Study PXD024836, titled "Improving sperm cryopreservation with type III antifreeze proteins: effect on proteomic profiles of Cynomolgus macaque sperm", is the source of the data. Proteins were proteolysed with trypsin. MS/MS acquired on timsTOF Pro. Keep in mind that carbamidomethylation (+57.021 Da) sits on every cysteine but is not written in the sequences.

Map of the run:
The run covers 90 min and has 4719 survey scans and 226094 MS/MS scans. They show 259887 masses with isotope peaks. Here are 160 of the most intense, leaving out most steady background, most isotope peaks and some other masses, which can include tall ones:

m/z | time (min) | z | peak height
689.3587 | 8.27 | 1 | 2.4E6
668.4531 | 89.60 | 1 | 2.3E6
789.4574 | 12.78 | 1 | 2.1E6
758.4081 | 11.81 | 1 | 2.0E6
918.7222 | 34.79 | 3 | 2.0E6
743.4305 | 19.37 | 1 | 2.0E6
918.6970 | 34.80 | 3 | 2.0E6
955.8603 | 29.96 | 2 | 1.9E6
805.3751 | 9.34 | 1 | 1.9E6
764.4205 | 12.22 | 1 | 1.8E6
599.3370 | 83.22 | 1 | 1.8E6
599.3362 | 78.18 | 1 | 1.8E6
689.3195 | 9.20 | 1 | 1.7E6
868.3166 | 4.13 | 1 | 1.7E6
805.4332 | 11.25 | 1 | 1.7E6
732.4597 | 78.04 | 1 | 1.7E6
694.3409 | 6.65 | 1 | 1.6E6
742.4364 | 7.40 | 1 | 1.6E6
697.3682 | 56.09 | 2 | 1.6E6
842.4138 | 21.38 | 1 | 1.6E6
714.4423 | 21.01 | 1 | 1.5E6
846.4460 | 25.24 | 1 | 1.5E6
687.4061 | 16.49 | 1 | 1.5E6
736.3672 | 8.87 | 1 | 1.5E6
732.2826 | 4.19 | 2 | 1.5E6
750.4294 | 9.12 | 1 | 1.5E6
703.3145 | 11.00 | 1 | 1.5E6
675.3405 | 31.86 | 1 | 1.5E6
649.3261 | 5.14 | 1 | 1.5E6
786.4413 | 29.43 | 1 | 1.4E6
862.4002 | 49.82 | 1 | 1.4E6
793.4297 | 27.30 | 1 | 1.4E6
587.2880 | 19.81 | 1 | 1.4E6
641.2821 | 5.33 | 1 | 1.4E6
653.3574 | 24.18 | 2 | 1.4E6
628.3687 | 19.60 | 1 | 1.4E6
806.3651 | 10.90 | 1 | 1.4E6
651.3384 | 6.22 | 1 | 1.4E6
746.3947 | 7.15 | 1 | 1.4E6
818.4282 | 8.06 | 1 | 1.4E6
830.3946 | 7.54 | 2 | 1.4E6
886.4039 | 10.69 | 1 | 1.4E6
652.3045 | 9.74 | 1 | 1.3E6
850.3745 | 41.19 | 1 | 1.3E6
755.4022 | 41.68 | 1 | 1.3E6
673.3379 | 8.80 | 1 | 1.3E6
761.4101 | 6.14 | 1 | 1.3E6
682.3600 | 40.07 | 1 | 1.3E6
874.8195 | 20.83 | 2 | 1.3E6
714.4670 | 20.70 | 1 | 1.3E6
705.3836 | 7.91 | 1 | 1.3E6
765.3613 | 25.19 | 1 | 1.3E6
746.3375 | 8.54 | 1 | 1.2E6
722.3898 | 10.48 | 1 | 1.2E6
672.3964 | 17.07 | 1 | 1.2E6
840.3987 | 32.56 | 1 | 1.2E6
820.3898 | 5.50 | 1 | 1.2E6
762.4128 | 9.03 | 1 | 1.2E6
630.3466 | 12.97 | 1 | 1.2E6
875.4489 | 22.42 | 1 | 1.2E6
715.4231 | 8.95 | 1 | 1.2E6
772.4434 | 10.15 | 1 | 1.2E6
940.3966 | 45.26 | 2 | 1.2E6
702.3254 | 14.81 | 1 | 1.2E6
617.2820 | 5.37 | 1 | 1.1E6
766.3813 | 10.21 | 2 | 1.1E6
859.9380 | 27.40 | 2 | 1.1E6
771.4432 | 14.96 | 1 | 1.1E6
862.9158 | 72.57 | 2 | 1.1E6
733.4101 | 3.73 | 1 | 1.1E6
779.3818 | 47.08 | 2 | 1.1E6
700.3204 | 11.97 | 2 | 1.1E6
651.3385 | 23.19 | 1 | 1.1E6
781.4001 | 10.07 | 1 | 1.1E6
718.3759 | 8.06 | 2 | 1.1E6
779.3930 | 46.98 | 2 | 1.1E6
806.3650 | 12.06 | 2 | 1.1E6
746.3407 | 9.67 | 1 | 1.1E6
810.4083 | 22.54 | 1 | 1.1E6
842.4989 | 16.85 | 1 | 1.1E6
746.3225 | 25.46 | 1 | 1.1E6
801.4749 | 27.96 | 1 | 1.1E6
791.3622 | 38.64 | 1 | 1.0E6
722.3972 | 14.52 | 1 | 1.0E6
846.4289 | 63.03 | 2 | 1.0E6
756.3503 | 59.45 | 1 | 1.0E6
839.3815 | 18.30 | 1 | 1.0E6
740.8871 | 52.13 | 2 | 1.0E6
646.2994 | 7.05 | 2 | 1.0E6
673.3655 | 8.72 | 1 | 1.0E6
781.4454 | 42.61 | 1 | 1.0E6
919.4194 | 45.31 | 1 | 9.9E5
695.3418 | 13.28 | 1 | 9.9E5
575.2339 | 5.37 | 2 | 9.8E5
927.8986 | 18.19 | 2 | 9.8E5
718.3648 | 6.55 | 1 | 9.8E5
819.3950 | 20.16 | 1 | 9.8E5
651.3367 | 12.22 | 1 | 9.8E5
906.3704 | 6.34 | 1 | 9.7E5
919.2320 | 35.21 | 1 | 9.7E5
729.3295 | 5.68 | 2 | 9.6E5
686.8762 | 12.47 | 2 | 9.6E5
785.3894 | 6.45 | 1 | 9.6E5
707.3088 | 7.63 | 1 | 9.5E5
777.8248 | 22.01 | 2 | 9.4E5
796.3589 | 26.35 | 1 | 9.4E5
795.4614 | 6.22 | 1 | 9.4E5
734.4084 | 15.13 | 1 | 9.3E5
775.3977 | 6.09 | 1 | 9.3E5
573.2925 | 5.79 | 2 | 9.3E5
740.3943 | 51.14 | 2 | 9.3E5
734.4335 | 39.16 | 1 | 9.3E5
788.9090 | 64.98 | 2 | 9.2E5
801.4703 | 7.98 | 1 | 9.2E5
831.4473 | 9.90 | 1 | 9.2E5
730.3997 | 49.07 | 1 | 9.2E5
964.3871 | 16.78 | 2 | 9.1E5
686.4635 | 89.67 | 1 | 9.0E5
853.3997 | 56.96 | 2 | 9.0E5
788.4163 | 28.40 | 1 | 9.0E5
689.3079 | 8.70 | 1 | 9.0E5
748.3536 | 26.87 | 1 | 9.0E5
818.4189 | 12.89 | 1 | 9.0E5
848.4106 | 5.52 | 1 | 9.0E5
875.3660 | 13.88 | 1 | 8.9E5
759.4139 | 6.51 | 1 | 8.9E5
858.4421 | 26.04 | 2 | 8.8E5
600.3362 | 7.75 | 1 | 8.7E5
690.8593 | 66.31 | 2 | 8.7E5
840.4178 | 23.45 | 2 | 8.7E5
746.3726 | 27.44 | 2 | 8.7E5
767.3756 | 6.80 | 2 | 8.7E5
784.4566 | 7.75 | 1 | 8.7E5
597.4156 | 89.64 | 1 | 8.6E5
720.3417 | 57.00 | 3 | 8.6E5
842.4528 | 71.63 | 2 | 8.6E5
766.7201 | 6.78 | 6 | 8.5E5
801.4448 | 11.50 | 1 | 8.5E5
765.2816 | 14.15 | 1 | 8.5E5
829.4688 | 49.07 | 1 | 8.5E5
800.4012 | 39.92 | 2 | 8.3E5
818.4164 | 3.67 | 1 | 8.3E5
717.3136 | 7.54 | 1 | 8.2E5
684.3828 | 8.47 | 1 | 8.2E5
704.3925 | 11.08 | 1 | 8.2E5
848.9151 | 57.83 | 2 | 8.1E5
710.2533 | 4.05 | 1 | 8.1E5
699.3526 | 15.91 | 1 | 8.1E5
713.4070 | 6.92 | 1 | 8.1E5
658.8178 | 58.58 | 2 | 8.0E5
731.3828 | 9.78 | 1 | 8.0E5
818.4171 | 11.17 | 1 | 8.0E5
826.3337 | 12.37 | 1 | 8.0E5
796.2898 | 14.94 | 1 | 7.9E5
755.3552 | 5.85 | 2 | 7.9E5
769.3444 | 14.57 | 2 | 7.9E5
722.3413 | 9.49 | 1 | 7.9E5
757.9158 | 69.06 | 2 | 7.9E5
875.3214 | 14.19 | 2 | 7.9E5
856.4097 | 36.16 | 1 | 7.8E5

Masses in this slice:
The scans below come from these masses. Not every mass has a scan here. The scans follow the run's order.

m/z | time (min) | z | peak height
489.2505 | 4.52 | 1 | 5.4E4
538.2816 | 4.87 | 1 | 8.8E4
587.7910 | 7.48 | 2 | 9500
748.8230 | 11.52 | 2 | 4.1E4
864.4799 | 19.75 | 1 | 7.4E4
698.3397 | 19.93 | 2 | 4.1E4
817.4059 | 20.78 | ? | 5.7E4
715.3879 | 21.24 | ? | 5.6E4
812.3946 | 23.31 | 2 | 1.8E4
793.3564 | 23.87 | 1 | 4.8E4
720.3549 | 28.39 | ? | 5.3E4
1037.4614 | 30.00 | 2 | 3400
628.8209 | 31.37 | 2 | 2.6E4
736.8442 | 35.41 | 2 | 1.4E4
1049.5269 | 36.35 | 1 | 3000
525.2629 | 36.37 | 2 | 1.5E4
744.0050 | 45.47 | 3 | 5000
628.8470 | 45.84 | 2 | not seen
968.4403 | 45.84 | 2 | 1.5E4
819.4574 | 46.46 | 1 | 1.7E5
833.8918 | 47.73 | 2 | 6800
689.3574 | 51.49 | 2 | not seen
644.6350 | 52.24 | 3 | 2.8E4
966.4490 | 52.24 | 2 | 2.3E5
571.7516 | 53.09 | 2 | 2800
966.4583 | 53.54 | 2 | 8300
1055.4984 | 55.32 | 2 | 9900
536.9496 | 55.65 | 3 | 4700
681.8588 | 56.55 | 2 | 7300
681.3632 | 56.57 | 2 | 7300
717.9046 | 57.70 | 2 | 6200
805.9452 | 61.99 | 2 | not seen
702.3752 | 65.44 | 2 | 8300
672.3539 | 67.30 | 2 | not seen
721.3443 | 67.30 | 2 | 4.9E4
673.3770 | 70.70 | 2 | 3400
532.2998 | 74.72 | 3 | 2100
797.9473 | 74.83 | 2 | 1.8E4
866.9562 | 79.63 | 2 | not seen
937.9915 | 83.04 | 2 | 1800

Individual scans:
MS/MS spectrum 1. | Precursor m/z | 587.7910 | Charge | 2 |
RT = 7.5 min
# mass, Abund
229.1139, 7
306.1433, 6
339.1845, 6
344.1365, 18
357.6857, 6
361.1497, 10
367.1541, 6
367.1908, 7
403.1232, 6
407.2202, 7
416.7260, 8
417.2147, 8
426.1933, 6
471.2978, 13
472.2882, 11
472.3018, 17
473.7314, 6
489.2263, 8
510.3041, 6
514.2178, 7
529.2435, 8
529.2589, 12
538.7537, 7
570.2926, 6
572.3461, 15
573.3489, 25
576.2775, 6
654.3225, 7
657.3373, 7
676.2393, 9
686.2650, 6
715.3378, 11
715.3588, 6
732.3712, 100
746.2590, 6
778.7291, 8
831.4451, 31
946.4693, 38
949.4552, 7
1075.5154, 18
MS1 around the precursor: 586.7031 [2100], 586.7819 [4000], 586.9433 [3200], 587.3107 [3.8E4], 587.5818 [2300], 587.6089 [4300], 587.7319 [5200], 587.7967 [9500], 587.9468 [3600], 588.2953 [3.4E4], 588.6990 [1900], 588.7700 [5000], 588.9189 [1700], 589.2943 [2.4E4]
Suggested sequence: VEDVCTAKPR
Estimated probability: 99%
Other candidates: -
What each peak is: 732.37 y6 | 946.47 y8 | 831.45 y7 | 344.14 b3 | 1075.52 y9 | 572.35 y5 | 471.30 y4 | 529.26 y9-H2O 2+ | 361.15 internal-VCT | 229.11 b2 | 407.22 y7-H2O 2+ | 715.36 y6-NH3 | 473.73 y8 2+ | 686.27 b6-H2O | 357.69 y6-H2O 2+

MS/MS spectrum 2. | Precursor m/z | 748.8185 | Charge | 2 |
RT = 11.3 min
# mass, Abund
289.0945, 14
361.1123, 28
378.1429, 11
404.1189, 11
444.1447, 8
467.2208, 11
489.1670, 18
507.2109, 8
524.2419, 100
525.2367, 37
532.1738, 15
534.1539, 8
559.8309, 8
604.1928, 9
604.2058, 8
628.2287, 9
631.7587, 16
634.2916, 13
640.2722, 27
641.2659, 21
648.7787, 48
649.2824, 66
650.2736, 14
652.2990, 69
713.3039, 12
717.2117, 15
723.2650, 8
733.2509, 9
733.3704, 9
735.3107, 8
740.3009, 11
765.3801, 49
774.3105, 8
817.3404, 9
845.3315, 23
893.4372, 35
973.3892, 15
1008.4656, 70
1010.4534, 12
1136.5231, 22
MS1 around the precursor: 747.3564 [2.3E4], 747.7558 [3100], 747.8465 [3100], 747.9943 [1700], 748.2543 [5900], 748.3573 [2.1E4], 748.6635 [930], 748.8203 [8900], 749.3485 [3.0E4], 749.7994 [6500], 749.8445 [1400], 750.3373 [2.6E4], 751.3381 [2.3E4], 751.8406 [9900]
Suggested sequence: AECQDQLQGYER
Estimated probability: 99%
Other candidates: -
What each peak is: 524.24 y4 | 1008.47 y8 | 652.30 y5 | 649.28 y10 2+ iso1 | 765.38 y6 | 648.78 y10 2+ | 893.44 y7 | 361.11 b3 | 640.27 y10-NH3 2+ | 845.33 b7 | 1136.52 y9 | 489.17 b4 | 532.17 internal-CQDQ | 973.39 b8 | 289.09 internal-CQ | 634.29 y5-H2O | 713.30 y11 2+ | 740.30 parent-NH3 2+ | 404.12 internal-CQD | 467.22 y3 | 817.34 a7 | 604.19 b5 | 507.21 y4-NH3

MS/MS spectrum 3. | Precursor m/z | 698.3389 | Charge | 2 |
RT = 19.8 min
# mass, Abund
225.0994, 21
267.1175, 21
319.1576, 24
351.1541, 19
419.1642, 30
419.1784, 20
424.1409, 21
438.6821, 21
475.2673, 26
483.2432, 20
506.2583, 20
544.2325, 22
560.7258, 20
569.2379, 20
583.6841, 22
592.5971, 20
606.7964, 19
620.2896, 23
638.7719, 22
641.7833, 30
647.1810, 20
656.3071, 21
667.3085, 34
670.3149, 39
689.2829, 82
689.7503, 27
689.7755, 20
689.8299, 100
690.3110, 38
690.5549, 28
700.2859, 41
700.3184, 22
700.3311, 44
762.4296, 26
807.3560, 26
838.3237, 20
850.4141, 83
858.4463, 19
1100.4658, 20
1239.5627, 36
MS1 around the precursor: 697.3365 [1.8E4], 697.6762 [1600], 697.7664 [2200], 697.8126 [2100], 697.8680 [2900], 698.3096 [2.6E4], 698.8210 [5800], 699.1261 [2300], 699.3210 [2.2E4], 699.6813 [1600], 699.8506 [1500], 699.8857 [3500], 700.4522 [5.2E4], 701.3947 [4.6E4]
Suggested sequence: RPYEPGIFCTR
Estimated probability: 25%
Other candidates: -
What each peak is: 689.83 parent-NH3 2+ | 850.41 y7 | 700.33 b6 | 1239.56 y10 | 419.16 y3-NH3 | 620.29 y10 2+

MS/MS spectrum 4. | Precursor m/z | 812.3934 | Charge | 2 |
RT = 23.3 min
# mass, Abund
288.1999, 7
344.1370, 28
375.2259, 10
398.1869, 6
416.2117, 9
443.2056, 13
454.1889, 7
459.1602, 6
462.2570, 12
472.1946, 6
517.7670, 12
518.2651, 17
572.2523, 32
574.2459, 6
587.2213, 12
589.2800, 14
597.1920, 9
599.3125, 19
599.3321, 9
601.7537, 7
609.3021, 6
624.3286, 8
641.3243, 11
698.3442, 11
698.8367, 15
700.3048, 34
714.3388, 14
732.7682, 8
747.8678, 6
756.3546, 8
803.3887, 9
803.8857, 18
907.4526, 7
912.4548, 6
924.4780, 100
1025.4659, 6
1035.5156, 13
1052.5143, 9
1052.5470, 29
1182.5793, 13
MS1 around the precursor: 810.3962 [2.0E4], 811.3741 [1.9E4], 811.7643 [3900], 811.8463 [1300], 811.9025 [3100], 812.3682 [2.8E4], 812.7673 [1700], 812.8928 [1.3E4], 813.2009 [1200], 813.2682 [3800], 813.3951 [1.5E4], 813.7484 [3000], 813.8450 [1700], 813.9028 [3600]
Suggested sequence: LDDVEQPLDHSSLR
Estimated probability: 99%
Other candidates: -
What each peak is: 924.48 y8 | 700.30 b6 | 572.25 b5 | 1052.55 y9 | 344.14 b3 | 803.89 parent-NH3 2+ | 518.27 y9-NH3 2+ | 714.34 y6 | 443.21 b4 | 1035.52 y9-NH3 | 462.26 y4 | 517.77 y9-H2O 2+ | 698.34 y12 2+ | 375.23 y3 | 599.33 y5 | 803.39 parent-H2O 2+ | 288.20 y2 | 907.45 y8-NH3 | 1025.47 b9 | 472.19 internal-DVEQ

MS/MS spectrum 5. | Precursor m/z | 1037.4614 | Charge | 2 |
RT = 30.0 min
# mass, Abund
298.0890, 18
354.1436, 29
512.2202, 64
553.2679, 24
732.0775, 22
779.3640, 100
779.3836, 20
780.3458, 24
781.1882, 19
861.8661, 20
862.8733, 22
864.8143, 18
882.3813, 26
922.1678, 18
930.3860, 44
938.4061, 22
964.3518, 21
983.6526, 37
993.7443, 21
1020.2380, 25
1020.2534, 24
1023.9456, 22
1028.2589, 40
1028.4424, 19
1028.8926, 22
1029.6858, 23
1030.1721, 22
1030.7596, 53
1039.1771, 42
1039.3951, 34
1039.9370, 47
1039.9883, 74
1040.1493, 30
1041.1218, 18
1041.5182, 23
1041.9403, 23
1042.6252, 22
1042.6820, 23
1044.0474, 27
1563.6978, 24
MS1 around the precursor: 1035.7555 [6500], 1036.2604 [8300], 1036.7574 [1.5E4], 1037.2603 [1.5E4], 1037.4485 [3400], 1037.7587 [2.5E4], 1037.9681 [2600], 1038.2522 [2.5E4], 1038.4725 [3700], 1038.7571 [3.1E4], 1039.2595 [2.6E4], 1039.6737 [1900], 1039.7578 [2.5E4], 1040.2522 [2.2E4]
Suggested sequence: TIHCPEEASVGNPEGAFMK
Estimated probability: 45%
Other candidates: -
What each peak is: 512.22 b4 | 938.41 b8 | 861.87 y16 2+ | 779.38 y7

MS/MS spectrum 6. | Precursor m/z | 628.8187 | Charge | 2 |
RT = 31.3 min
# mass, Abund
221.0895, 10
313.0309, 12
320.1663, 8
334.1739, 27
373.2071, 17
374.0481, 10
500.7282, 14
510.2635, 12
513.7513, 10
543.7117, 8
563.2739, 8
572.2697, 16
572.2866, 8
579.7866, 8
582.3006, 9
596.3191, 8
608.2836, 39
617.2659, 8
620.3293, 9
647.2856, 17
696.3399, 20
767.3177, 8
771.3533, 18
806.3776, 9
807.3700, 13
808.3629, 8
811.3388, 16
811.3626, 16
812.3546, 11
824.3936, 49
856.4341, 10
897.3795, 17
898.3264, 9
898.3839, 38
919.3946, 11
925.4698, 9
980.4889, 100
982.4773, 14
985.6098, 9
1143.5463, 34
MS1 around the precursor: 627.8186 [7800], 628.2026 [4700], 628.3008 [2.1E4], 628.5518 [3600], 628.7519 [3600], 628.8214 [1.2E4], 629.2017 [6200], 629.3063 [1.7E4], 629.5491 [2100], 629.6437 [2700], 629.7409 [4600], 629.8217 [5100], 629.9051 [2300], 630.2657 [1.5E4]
Suggested sequence: IYGVQWHPEK
Estimated probability: 99%
Other candidates: -
What each peak is: 980.49 y8 | 824.39 y6 | 1143.55 y9 | 334.17 b3 | 696.34 y5 | 373.21 y3 | 807.37 y6-NH3 | 510.26 y4 | 221.09 internal-YG | 806.38 y6-H2O | 563.27 y9-H2O 2+ | 572.29 y9 2+

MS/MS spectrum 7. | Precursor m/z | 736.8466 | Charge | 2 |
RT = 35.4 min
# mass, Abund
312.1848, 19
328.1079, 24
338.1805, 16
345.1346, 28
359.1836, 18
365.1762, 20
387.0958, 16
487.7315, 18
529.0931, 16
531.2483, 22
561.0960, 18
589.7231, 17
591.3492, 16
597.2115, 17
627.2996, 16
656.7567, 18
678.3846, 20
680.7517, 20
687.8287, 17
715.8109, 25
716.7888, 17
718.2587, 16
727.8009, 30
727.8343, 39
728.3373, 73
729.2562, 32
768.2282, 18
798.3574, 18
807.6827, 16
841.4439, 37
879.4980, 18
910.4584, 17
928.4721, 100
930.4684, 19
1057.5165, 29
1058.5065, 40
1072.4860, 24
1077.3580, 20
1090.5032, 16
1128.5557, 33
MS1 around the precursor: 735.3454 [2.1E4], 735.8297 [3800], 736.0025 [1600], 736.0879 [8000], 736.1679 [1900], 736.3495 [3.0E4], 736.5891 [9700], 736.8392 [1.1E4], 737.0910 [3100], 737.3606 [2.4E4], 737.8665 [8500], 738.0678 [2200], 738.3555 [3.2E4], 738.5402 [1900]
Suggested sequence: QDTAESYSLISMK
Estimated probability: 99%
Other candidates: -
What each peak is: 928.47 y8 | 728.34 parent-NH3 2+ | 727.83 parent-H2O 2+ | 841.44 y7 | 1128.56 y10 | 1057.52 y9 | 345.13 b3 | 328.11 b3-NH3 | 678.38 y6 | 910.46 y8-H2O | 591.35 y5 | 1090.50 b10-H2O

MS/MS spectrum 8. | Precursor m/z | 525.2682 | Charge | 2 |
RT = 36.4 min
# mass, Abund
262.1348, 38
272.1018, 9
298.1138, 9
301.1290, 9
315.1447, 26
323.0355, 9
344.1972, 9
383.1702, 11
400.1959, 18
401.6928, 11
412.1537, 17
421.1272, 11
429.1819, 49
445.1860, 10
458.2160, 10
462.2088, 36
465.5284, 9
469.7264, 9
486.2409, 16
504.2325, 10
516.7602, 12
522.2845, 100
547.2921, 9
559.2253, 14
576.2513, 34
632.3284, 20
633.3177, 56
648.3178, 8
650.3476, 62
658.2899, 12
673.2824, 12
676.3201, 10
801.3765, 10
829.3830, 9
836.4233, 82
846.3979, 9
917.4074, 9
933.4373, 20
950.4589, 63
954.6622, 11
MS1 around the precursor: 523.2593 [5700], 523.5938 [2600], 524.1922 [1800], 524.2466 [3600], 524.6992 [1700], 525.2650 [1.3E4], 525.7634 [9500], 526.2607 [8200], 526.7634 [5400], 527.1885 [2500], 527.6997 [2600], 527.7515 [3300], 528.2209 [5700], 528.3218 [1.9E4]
Suggested sequence: VNWQFIDK
Estimated probability: 99%
Other candidates: -
What each peak is: 522.28 y4 | 836.42 y6 | 950.46 y7 | 650.35 y5 | 633.32 y5-NH3 | 429.18 internal-NWQ | 262.13 y2 | 462.21 internal-WQF | 576.25 internal-NWQF | 933.44 y7-NH3 | 632.33 y5-H2O | 400.20 b3 | 516.76 parent-NH3 2+ | 658.29 b5-NH3 | 383.17 b3-NH3

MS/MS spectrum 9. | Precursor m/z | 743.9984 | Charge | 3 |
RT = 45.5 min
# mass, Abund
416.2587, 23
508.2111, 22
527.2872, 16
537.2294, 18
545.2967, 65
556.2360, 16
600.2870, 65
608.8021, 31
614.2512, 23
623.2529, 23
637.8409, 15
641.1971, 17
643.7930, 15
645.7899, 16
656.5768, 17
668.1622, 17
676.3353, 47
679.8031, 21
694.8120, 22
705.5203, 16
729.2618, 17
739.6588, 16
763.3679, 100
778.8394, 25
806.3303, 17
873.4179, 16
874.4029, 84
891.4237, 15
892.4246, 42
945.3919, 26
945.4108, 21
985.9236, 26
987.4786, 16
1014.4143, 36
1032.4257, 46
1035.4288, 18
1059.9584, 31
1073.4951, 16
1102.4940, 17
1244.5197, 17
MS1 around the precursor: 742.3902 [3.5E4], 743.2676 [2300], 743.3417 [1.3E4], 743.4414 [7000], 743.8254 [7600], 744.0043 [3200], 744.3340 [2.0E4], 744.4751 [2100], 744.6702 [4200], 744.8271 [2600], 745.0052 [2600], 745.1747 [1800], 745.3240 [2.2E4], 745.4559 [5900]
Suggested sequence: IFCCHGGLS(-18.01)PDLQSMEQIR
Estimated probability: 20%
Other candidates: IFCCHGGLSPD(-18.01)LQSMEQIR, 20%
Same sequence; the site is what is uncertain.
What each peak is for the leading candidate: 763.37 y6 | 874.40 y7-NH3 | 545.30 y4 | 600.29 y10-NH3 2+ | 676.34 y5 | 1014.41 b9 | 608.80 y10 2+ | 945.39 b8 | 416.26 y3 | 527.29 y4-H2O | 987.48 y8-NH3 | 873.42 y7-H2O | 556.24 b10 2+ | 891.42 y7

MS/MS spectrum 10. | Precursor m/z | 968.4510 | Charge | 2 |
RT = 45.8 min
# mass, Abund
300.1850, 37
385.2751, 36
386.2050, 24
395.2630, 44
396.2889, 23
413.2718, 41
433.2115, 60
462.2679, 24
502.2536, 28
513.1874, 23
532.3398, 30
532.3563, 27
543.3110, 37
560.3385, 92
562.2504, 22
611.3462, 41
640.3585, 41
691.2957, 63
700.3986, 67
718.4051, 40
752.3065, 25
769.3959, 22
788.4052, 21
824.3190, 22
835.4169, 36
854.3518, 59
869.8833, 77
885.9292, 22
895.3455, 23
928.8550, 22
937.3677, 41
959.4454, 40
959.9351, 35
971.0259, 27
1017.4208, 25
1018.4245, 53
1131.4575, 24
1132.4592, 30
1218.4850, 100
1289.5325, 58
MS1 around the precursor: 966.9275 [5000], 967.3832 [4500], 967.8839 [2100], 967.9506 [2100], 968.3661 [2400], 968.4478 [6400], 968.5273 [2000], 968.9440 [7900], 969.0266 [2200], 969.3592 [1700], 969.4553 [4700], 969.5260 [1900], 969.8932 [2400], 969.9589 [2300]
Suggested sequence: VVTIFSASNYYEEGSNR
Estimated probability: 70%
Other candidates: VITVFSASNYYEEGSNR, 30%
The evidence is split between these peptides.
What each peak is for the leading candidate: 1218.49 y10 | 560.34 b5 | 700.40 b7-H2O | 691.30 y6 | 433.21 y4 | 854.35 y7 | 1289.53 y11 | 395.26 b4-H2O | 413.27 b4 | 718.41 b7 | 959.45 parent-H2O 2+ | 300.19 b3 | 385.28 a4 | 959.94 parent-NH3 2+ | 1132.46 y9 iso1 | 532.34 a5 | 1017.42 y8 | 1131.46 y9 | 562.25 y5

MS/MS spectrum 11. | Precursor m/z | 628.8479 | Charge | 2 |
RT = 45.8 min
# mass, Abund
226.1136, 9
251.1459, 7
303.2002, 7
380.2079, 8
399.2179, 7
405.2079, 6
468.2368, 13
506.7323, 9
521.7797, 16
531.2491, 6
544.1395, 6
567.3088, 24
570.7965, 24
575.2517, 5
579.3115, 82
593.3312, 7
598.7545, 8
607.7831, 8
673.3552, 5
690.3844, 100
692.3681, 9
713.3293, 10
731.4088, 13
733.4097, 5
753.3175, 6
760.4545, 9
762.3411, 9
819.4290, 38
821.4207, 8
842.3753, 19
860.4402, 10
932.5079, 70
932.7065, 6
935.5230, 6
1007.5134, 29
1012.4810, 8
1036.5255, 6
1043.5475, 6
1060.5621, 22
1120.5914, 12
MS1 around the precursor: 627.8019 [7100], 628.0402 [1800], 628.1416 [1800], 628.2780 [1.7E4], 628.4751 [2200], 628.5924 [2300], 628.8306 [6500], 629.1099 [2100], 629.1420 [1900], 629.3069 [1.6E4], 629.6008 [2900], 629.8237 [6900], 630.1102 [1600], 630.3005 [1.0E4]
Suggested sequence: VPQLEPAFLSR
Estimated probability: 99%
Other candidates: -
What each peak is: 690.38 y6 | 579.31 y10 2+ | 932.51 y8 | 819.43 y7 | 567.31 b5 | 570.80 y10-NH3 2+ | 1060.56 y9 | 521.78 y9-H2O 2+ | 468.24 internal-PQLE | 226.11 internal-PQ | 593.33 y5 | 1043.55 y9-NH3 | 673.36 y6-NH3
Likely interfering peptide: HLFEWELGVK, charge 2, m/z 629.33; its peaks: 251.15 b2 | 303.20 y3 | 713.33 b5 | 842.38 b6 | 860.44 y7 | 1007.51 y8 | 1012.48 b8 | 1120.59 y9

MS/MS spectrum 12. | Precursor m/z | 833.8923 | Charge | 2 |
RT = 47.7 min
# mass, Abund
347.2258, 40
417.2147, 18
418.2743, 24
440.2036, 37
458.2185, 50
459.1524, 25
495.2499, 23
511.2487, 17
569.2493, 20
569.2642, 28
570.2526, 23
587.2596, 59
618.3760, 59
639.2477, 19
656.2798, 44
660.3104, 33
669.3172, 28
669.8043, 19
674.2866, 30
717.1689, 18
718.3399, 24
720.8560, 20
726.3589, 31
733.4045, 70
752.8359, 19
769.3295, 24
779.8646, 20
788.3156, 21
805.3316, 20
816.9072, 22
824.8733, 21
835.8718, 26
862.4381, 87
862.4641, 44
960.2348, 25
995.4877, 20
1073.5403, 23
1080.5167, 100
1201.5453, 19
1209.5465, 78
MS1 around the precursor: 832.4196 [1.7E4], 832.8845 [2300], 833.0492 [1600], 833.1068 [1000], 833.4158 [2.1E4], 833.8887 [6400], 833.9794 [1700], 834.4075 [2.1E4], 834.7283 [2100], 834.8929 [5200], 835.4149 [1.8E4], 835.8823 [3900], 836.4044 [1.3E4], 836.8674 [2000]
Suggested sequence: ESLQESMEDSLATVK
Estimated probability: 99%
Other candidates: -
What each peak is: 1080.52 y10 | 862.44 y8 | 1209.55 y11 | 733.40 y7 | 587.26 b5 | 618.38 y6 | 458.22 b4 | 656.28 b6-H2O | 347.23 y3 | 440.20 b4-H2O | 660.31 y12-H2O 2+ | 674.29 b6 | 669.32 y12 2+ | 824.87 parent-H2O 2+ | 788.32 b7-NH3 | 569.25 b5-H2O | 805.33 b7

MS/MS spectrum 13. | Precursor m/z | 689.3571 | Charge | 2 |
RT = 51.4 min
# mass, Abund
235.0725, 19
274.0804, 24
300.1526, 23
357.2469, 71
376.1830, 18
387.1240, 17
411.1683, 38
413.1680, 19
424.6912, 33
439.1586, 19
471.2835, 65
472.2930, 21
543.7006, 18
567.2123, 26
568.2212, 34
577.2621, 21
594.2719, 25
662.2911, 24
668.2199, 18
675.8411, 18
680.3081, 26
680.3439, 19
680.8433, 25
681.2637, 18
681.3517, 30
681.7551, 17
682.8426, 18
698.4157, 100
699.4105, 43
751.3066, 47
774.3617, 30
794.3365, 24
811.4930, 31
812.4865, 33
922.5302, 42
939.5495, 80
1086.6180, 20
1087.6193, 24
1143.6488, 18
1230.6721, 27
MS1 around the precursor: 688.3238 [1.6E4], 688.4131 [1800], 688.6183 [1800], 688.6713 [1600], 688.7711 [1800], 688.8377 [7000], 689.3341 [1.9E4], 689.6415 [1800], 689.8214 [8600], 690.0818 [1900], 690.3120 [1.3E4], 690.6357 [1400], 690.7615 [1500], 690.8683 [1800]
Suggested sequence: M(+15.99)SGFQINLNPLK
Estimated probability: 99%
Other candidates: -
What each peak is: 698.42 y6 | 939.55 y8 | 357.25 y3 | 471.28 y4 | 922.53 y8-NH3 | 411.17 a4 | 811.49 y7 | 1230.67 y11 | 680.31 b6 | 567.21 b5 | 680.84 parent-NH3 2+ | 274.08 b3-H2O | 794.34 b7 | 1087.62 y9 iso1 | 662.29 b6-H2O | 1086.62 y9 | 439.16 b4 | 235.07 b2 | 680.34 parent-H2O 2+ | 1143.65 y10

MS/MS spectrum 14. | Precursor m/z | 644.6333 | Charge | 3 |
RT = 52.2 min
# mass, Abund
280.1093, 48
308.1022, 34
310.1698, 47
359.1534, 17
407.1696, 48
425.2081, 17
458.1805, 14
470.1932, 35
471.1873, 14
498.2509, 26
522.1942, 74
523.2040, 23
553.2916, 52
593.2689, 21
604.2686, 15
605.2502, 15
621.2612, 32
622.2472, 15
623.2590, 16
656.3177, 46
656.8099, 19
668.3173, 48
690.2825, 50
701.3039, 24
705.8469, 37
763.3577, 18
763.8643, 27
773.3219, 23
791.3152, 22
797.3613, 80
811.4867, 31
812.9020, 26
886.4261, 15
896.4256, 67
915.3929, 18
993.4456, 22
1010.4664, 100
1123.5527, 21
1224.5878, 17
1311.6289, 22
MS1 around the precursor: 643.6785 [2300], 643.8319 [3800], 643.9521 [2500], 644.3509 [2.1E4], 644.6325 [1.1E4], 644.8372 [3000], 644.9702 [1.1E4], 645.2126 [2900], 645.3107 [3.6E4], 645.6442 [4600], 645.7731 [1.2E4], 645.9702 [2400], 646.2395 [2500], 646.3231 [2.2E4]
Suggested sequence: CFVDVSTLNVEDKDYK
Estimated probability: 99%
Other candidates: -
What each peak is: 1010.47 y8 | 797.36 y6 | 522.19 b4 | 896.43 y7 | 553.29 y4 | 690.28 b6-H2O | 407.17 b3 | 668.32 y5 | 280.11 a2 | 310.17 y2 | 656.32 y11 2+ | 705.85 y12 2+ | 308.10 b2 | 621.26 b5 | 763.86 y13 2+ iso1 | 812.90 y14 2+ | 993.45 y8-NH3 | 1311.63 y11 | 1123.55 y9 | 593.27 a5 | 763.36 y13 2+ | 1224.59 y10 | 359.15 internal-DKD | 886.43 y15 2+ | 458.18 internal-NVED

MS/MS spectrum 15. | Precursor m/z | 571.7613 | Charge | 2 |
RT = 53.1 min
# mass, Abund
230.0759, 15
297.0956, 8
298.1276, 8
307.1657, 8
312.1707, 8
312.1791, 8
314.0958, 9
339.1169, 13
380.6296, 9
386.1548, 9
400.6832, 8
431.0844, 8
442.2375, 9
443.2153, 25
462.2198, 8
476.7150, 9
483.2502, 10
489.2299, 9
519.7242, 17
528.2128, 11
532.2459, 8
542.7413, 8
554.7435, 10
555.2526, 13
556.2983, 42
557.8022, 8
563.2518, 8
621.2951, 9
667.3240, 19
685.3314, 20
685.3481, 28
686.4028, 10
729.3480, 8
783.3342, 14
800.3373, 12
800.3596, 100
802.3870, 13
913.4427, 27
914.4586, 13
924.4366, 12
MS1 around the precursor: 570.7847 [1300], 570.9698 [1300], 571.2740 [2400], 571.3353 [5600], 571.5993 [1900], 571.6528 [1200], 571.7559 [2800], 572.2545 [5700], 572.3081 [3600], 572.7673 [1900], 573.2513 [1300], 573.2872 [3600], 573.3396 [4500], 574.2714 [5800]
Suggested sequence: NDLDELMHR
Estimated probability: 99%
Other candidates: -
What each peak is: 800.36 y6 | 556.30 y4 | 685.35 y5 | 913.44 y7 | 443.22 y3 | 667.32 y5-H2O | 230.08 b2 | 783.33 y6-NH3 | 563.25 parent-NH3 2+ | 312.18 y2 | 400.68 y6 2+

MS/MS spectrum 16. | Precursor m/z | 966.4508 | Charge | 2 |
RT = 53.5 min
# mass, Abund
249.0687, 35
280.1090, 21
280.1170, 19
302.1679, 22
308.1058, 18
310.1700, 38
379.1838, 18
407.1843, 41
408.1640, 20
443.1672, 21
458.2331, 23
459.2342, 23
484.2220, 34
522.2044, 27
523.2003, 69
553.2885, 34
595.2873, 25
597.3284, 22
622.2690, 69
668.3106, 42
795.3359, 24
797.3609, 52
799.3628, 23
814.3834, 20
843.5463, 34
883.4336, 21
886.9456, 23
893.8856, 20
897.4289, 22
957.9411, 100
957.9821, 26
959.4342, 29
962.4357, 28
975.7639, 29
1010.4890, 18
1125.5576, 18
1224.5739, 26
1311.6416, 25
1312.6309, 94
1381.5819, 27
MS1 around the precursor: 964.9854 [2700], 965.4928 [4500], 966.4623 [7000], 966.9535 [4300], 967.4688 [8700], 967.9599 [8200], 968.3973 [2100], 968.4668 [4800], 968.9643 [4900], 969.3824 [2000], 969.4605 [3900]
The same neutral mass as scan 14, at another charge. The peaks in common include that scan's b2, b4, y2, y4, y6, y8 and y11.
Suggested sequence: CFVDVSTLNVEDKDYK
Estimated probability: 80%
Other candidates: -
What each peak is: 957.94 parent-NH3 2+ | 797.36 y6 | 310.17 y2 | 553.29 y4 | 522.20 b4 | 1311.64 y11 | 302.17 internal-STL | 280.11 a2 | 1010.49 y8 | 308.11 b2 | 379.18 a3

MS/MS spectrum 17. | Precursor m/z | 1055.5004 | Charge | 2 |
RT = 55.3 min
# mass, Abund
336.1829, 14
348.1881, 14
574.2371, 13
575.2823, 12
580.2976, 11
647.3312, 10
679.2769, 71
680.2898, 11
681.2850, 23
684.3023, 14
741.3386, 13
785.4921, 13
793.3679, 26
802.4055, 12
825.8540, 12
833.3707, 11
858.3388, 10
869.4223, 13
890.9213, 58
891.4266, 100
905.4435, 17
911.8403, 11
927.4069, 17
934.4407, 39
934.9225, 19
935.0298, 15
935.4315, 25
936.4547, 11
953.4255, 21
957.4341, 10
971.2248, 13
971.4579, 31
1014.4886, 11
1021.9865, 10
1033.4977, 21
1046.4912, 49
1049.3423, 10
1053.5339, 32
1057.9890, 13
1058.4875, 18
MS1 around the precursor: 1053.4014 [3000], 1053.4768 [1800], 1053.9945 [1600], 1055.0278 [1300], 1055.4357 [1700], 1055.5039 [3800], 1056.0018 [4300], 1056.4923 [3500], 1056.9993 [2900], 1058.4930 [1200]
Suggested sequence: ELSPK(+43.01)CNVSFLLSEDGSGK
Estimated probability: 35%
Other candidates: -
What each peak is: 891.43 y16 2+ iso1 | 679.28 y7 | 890.92 y16 2+ | 1046.49 parent-H2O 2+ | 934.44 y17 2+ | 971.46 b8 | 1058.49 b9 | 905.44 y9 | 348.19 y4 | 574.24 y6-H2O | 580.30 b5-H2O

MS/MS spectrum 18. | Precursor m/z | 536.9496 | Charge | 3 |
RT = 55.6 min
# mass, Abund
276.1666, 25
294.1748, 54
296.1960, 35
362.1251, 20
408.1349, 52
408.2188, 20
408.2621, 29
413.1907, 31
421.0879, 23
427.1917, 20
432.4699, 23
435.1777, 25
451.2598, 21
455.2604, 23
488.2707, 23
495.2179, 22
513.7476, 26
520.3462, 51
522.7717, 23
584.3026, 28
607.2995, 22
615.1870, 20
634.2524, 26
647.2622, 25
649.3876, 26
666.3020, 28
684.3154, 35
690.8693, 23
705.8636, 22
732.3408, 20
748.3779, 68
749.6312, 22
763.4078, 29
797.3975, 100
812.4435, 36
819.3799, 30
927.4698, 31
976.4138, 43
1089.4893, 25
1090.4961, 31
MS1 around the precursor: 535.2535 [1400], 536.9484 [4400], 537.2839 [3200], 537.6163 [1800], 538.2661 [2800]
Suggested sequence: LDLT(-18.01)EKDYEILFK
Estimated probability: 55%
Other candidates: LDLTE(-18.01)KDYEILFK, 30%
Same sequence; the site is what is uncertain.
What each peak is for the leading candidate: 797.40 b7 | 748.38 y12 2+ | 294.17 y2 | 408.13 internal-DYE | 520.35 y4 | 812.44 y6 | 1090.50 b9 iso1 | 927.47 y7 | 584.30 y9-NH3 2+ | 649.39 y5 | 1089.49 b9 | 276.17 y2-H2O | 690.87 y11 2+

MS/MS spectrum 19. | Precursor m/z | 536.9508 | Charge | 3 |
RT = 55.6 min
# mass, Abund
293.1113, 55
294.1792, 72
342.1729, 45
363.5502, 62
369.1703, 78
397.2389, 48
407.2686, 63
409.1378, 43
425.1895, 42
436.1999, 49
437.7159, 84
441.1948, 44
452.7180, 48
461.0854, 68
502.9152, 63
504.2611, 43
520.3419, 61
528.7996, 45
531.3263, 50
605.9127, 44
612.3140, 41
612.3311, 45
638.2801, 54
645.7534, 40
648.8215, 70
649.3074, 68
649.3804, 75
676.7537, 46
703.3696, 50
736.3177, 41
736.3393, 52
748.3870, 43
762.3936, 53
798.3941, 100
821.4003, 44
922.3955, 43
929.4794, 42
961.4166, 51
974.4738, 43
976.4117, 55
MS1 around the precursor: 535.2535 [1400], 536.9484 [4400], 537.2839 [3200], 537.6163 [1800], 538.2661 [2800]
Suggested sequence: LDLT(-18.01)EKDYEILFK
Estimated probability: 15%
Other candidates: LD(-18.01)LTEKDYEILFK, 10%; LDLTE(-18.01)KDYEILFK, 5%; LDLTEKD(-18.01)YEILFK, 5%
Same sequence; the site is what is uncertain.
What each peak is for the leading candidate: 649.38 y5 | 294.18 y2 | 407.27 y3 | 520.34 y4 | 748.39 y12 2+

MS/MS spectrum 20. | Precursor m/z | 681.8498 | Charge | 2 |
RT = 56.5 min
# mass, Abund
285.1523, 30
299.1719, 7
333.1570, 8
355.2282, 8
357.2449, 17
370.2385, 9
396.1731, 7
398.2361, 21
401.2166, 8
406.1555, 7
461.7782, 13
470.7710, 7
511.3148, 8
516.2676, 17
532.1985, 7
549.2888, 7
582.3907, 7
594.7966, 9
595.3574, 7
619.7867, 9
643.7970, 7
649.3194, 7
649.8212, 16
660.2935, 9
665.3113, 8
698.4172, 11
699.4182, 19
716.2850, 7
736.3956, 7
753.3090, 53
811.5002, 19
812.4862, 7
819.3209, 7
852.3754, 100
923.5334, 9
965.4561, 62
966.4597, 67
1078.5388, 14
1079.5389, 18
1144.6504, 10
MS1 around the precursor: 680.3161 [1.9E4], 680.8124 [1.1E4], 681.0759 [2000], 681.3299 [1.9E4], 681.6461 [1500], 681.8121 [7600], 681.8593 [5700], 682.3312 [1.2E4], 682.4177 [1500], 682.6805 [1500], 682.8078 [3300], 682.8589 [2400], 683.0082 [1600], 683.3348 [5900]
Against scan 13, the neutral mass is about 15.01 Da lighter. Recurring here: that scan's y3, y6 and y7.
Suggested sequence: MSGFQ(+0.98)INLNPLK
Estimated probability: 75%
Other candidates: -
What each peak is: 811.50 y7 | 357.24 y3 | 698.42 y6 | 1144.65 y10 | 923.53 y8-NH3 | 470.77 y8 2+

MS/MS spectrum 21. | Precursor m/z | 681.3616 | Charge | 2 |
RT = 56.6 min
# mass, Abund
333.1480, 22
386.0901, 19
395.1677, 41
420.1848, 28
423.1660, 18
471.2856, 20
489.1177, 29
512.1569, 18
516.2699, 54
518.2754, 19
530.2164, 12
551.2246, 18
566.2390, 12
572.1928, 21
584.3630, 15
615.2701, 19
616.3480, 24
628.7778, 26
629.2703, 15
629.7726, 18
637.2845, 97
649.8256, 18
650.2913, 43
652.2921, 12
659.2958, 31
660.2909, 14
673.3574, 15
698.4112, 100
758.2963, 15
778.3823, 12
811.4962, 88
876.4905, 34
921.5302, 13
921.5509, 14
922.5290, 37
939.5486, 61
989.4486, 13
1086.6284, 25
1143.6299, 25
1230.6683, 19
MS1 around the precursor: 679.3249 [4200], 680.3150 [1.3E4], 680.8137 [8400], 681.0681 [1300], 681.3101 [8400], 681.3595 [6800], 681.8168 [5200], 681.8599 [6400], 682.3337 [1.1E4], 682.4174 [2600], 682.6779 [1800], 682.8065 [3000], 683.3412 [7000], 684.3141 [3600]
Compared with scan 13, the neutral mass is about 15.99 Da lighter. The peaks in common include scan 13's y4, y6, y7, y8, y9, y10 and y11. Shifted by that mass: scan 13's b4 to 423.17, b5 to 551.22.
Suggested sequence: MSGFQINLNPLK
Estimated probability: 99%
Other candidates: -
What each peak is: 698.41 y6 | 811.50 y7 | 939.55 y8 | 395.17 a4 | 922.53 y8-NH3 | 420.18 internal-SGFQ | 1143.63 y10 | 1086.63 y9 | 471.29 y4 | 1230.67 y11 | 551.22 b5 | 423.17 b4 | 584.36 y5

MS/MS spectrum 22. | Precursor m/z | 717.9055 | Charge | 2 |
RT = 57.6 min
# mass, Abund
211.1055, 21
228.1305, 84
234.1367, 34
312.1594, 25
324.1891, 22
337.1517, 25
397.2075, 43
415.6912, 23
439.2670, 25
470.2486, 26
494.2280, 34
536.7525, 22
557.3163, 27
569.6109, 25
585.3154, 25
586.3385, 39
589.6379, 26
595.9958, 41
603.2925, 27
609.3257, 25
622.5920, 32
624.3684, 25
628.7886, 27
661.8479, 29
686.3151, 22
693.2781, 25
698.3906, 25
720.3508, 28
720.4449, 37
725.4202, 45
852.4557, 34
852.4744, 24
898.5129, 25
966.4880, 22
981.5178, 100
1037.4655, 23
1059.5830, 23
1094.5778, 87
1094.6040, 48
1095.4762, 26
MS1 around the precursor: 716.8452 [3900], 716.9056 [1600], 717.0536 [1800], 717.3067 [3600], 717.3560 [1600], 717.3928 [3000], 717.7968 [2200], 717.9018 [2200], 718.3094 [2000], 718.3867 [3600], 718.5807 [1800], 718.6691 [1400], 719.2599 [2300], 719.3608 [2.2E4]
Suggested sequence: INILEQTLIYSK
Estimated probability: 90%
Other candidates: -
What each peak is: 981.52 y8 | 228.13 b2 | 1094.60 y9 | 397.21 y3 | 852.47 y7 | 324.19 b3-NH3 | 211.11 b2-NH3

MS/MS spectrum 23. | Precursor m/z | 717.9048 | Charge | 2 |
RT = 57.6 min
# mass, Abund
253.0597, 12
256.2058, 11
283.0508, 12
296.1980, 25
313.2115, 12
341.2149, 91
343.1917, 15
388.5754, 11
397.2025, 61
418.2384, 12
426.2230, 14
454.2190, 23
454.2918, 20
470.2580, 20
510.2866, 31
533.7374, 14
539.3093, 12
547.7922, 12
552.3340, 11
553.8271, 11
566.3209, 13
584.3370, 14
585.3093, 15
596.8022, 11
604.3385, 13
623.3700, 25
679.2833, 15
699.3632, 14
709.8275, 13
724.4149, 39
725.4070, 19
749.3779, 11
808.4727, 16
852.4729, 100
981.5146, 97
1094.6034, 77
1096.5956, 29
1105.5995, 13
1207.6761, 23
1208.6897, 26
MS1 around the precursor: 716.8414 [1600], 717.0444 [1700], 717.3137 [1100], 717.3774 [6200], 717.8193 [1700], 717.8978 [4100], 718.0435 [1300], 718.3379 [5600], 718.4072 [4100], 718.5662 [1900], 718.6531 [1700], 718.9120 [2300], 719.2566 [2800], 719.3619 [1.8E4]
Same precursor as scan 22 and at about the same time. Shared peaks include that scan's y3, y7, y8 and y9.
Suggested sequence: INILEQTLIYSK
Estimated probability: 99%
Other candidates: -
What each peak is: 852.47 y7 | 981.51 y8 | 341.21 b3 | 1094.60 y9 | 397.20 y3 | 724.41 y6 | 510.29 y4 | 1208.69 y10 iso1 | 623.37 y5 | 1207.68 y10 | 470.26 internal-NILE | 343.19 internal-QTL | 604.34 y10 2+

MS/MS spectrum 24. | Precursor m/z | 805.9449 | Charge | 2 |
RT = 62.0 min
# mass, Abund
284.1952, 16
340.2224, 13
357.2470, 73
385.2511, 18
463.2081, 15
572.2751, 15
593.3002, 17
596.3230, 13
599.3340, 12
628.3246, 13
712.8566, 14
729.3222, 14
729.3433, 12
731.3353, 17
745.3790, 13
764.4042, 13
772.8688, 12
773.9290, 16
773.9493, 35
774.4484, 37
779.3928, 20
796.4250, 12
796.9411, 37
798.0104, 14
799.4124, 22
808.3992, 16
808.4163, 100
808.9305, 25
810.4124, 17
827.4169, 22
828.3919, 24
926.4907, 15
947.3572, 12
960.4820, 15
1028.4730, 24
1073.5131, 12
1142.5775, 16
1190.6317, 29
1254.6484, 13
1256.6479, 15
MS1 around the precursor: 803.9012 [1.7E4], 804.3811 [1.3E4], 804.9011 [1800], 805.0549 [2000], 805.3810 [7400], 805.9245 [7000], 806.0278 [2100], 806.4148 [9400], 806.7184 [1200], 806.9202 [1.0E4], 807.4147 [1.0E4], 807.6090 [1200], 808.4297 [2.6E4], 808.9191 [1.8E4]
Suggested sequence: HSFM(+15.99)PIVAELIPLK
Estimated probability: 35%
Other candidates: -
What each peak is: 357.25 y3 | 774.45 parent-CH4SO 2+ iso1 | 796.94 parent-H2O 2+ | 773.95 parent-CH4SO 2+ | 1028.47 b9 | 828.39 b7 | 810.41 b7-H2O | 284.20 internal-IVA | 764.40 b7-CH4SO | 340.22 y3-NH3 | 1254.65 b11 | 729.34 b6

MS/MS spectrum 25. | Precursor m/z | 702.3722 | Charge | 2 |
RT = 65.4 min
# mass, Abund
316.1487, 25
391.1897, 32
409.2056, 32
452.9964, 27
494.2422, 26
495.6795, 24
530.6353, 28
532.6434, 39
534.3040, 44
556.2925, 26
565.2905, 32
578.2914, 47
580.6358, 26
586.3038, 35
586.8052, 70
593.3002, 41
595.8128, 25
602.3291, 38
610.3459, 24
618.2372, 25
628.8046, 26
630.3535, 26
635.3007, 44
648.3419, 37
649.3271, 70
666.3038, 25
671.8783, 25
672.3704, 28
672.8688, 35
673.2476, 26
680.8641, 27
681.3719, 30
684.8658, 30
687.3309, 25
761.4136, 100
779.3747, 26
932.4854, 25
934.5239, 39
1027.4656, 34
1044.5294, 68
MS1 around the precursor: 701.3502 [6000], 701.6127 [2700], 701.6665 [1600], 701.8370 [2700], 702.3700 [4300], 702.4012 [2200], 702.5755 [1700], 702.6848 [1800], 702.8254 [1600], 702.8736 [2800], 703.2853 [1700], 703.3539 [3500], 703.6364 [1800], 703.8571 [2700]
Suggested sequence: TLQEK(+43.01)LDSWLK
Estimated probability: 30%
Other candidates: (+43.01)-TLQEKLDSWLK, 5%
Same sequence; the site is what is uncertain.
What each peak is for the leading candidate: 761.41 y6 | 586.81 y9-NH3 2+ | 1044.53 y8-NH3 | 648.34 y5 | 586.30 y9-H2O 2+ | 316.15 internal-LDS

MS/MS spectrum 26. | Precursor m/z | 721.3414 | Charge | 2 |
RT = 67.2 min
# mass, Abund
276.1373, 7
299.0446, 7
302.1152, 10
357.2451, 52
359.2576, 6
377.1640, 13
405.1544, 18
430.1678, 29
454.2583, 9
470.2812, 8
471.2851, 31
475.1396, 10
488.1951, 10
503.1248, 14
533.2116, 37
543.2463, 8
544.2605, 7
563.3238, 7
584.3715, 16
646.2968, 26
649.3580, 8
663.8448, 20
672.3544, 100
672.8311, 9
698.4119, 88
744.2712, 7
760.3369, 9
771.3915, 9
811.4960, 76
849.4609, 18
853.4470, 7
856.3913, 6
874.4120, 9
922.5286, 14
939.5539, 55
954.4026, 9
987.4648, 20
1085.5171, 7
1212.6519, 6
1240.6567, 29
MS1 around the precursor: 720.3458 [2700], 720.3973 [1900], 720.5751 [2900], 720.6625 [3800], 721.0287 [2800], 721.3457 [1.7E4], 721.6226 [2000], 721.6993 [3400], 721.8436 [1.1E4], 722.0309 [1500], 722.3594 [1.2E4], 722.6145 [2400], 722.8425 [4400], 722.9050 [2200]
Compared with scan 21, this peptide measures about 79.96 Da heavier. Recurring here: that scan's y4, y5, y6, y7 and y8. Shifted by that mass: that scan's b4 to 503.12.
Suggested sequence: MS(+79.97)GFQINLNPLK
Estimated probability: 95%
Other candidates: -
What each peak is: 672.35 parent-H3PO4 2+ | 698.41 y6 | 811.50 y7 | 939.55 y8 | 357.25 y3 | 533.21 b5-H3PO4 | 471.29 y4 | 646.30 b6-H3PO4 | 987.46 b9-H3PO4 | 405.15 b4-H3PO4 | 584.37 y5 | 922.53 y8-NH3 | 503.12 b4 | 475.14 a4 | 454.26 y4-NH3 | 760.34 b7-H3PO4 | 470.28 y8 2+ | 299.04 b2 | 744.27 b6 | 1212.65 y11-H3PO4

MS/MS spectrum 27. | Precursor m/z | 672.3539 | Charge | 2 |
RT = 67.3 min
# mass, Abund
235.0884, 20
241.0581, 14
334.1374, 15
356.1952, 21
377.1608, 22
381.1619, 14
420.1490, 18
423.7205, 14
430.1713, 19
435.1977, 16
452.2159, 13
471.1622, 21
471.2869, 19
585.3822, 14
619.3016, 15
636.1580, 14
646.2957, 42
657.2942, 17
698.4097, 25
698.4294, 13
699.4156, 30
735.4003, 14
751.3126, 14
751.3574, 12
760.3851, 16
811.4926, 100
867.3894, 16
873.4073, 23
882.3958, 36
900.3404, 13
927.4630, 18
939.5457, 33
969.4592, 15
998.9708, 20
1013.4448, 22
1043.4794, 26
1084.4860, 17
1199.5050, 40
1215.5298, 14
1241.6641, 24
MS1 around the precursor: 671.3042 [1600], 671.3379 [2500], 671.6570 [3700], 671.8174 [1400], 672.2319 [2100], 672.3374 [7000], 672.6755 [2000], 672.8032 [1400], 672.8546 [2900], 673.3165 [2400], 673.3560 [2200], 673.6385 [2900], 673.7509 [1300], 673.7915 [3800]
Suggested sequence: MS(-18.01)GFQINLNPLK
Estimated probability: 35%
Other candidates: -
What each peak is: 811.49 y7 | 646.30 b6 | 939.55 y8 | 698.41 y6 | 873.41 b8 | 471.29 y4

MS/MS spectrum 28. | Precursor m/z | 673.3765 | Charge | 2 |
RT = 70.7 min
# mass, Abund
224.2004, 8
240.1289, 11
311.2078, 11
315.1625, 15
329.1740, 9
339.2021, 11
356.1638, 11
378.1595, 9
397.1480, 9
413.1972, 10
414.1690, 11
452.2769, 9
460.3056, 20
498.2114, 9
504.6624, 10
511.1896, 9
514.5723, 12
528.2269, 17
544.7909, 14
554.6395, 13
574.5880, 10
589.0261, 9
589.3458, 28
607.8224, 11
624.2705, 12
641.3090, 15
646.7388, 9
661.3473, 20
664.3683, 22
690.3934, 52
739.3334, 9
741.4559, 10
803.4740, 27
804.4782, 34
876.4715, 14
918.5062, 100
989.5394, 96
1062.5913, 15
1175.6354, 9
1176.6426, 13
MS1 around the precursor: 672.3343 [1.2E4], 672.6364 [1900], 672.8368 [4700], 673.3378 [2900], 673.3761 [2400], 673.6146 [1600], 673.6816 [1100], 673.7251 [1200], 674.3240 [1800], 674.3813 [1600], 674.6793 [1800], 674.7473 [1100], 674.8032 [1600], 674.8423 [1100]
Suggested sequence: GLSVADLTESILK
Estimated probability: 99%
Other candidates: -
What each peak is: 918.51 y8 | 989.54 y9 | 690.39 y6 | 589.35 y5 | 803.47 y7 | 664.37 parent-H2O 2+ | 460.31 y4 | 1176.64 y11 iso1 | 240.13 b3-H2O | 339.20 b4-H2O | 1175.64 y11

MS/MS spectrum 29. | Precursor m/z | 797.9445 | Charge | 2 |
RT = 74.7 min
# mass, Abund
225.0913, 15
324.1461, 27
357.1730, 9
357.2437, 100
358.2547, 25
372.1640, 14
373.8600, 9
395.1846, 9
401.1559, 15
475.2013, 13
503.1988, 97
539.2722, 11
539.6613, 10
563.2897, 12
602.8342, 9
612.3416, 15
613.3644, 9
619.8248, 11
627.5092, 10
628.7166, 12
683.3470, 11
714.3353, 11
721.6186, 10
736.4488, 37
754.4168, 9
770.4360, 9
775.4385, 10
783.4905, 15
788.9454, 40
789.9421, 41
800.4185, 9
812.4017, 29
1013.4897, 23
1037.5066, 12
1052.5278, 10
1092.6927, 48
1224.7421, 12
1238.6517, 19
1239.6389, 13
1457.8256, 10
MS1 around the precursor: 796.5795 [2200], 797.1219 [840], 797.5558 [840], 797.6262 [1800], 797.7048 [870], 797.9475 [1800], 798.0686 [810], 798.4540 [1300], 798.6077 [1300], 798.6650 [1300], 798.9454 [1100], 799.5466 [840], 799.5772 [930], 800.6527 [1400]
Suggested sequence: HSFMPIVAELIPLK
Estimated probability: 85%
Other candidates: -
What each peak is: 357.24 y3 | 503.20 b4 | 1092.69 y10 | 788.95 parent-H2O 2+ | 812.40 b7 | 1238.65 b11 | 783.49 y7 | 225.09 b2 | 372.16 b3 | 563.29 b10 2+ | 619.82 b11 2+ | 1457.83 y13

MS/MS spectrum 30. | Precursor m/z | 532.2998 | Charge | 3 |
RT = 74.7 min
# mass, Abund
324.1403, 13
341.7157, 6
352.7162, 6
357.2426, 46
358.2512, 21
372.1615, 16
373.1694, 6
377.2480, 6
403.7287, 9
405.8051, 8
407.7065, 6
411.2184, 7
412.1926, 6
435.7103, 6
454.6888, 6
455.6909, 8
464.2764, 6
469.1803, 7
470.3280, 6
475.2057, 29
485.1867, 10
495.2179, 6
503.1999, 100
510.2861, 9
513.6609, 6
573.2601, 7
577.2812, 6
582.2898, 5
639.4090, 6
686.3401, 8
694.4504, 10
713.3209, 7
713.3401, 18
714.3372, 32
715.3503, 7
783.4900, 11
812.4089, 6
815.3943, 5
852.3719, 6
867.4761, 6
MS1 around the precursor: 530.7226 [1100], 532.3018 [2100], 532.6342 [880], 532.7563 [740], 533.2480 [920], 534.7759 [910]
Same neutral mass as scan 29, in a different charge state and at about the same time. The peaks in common include scan 29's b3, b4, b7, y3 and y7.
Suggested sequence: HSFMPIVAELIPLK
Estimated probability: 90%
Other candidates: -
What each peak is: 503.20 b4 | 357.24 y3 | 475.21 a4 | 713.34 b6 | 372.16 b3 | 783.49 y7 | 485.19 b4-H2O | 694.45 y6-H2O | 510.29 internal-PIVAE | 470.33 y4 | 812.41 b7

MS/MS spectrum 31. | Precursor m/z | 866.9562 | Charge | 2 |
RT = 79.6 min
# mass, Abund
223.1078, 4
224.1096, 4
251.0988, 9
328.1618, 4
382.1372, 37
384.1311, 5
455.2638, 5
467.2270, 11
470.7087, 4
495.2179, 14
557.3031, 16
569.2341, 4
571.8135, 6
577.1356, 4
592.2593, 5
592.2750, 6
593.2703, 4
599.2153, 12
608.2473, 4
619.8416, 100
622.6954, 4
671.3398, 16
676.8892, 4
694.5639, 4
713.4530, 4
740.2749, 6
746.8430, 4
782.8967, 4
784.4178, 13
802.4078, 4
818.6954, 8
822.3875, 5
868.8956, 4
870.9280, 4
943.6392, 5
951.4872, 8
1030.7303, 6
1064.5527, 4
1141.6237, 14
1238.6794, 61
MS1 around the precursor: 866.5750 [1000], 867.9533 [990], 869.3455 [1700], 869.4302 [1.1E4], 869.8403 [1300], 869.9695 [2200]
Suggested sequence: SYMLPPLFLNPGDLR
Estimated probability: 90%
Other candidates: -
What each peak is: 619.84 y11 2+ | 1238.68 y11 | 382.14 b3 | 557.30 y5 | 671.34 y6 | 495.22 b4 | 1141.62 y10 | 784.42 y7 | 467.23 a4 | 251.10 b2 | 592.28 b5 | 455.26 internal-PPLF | 802.41 b7 | 223.11 a2

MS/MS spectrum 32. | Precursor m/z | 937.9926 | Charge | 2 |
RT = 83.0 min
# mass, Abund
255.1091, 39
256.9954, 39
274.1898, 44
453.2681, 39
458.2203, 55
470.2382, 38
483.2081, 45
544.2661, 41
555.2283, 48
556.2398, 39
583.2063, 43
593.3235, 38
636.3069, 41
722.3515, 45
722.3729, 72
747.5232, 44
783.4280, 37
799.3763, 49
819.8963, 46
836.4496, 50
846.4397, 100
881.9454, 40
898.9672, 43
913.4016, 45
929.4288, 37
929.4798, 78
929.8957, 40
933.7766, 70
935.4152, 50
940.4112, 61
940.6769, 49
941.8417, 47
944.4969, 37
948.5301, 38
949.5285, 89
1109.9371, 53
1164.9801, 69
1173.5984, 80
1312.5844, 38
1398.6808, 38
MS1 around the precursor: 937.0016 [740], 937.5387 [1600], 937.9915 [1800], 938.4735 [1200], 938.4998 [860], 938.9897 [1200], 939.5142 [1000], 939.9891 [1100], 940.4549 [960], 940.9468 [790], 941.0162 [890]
Suggested sequence: LAESGNLNQLIEDFLAK
Estimated probability: 90%
Other candidates: -
What each peak is: 1173.60 y10-NH3 | 929.48 parent-NH3 2+ | 722.37 y6 | 458.22 b5 | 593.32 y5 | 948.53 y8

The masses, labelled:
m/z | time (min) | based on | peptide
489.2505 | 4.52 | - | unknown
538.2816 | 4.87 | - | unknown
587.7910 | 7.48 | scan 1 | VEDVCTAKPR
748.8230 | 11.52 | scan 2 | AECQDQLQGYER
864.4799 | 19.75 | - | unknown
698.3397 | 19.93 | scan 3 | RPYEPGIFCTR (only a guess)
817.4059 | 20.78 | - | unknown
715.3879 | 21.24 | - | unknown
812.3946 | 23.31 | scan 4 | LDDVEQPLDHSSLR
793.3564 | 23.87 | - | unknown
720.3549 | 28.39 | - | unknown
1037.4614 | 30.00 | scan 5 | TIHCPEEASVGNPEGAFMK (only a guess)
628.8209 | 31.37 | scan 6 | IYGVQWHPEK
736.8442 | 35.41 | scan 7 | QDTAESYSLISMK
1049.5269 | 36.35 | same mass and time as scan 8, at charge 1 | VNWQFIDK
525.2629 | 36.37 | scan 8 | VNWQFIDK
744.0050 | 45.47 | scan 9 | IFCCHGGLS(-18.01)PDLQSMEQIR (only a guess)
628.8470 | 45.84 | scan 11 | VPQLEPAFLSR
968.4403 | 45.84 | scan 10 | VVTIFSASNYYEEGSNR (uncertain)
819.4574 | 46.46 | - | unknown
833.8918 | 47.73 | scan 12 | ESLQESMEDSLATVK
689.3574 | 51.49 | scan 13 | M(+15.99)SGFQINLNPLK
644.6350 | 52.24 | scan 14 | CFVDVSTLNVEDKDYK
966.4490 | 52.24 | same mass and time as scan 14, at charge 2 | CFVDVSTLNVEDKDYK
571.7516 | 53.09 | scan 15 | NDLDELMHR
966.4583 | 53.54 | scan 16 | CFVDVSTLNVEDKDYK (uncertain)
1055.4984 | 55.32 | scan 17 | ELSPK(+43.01)CNVSFLLSEDGSGK (only a guess)
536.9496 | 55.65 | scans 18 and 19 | LDLT(-18.01)EKDYEILFK (site uncertain)
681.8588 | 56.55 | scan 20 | MSGFQ(+0.98)INLNPLK (uncertain)
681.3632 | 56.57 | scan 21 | MSGFQINLNPLK
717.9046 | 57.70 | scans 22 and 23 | INILEQTLIYSK
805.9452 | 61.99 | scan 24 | HSFM(+15.99)PIVAELIPLK (only a guess)
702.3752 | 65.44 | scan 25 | TLQEK(+43.01)LDSWLK (only a guess)
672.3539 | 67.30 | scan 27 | MS(-18.01)GFQINLNPLK (only a guess)
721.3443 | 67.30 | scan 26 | MS(+79.97)GFQINLNPLK
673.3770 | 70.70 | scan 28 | GLSVADLTESILK
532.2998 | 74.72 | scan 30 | HSFMPIVAELIPLK
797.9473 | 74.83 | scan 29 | HSFMPIVAELIPLK
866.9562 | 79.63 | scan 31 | SYMLPPLFLNPGDLR
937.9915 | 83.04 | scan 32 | LAESGNLNQLIEDFLAK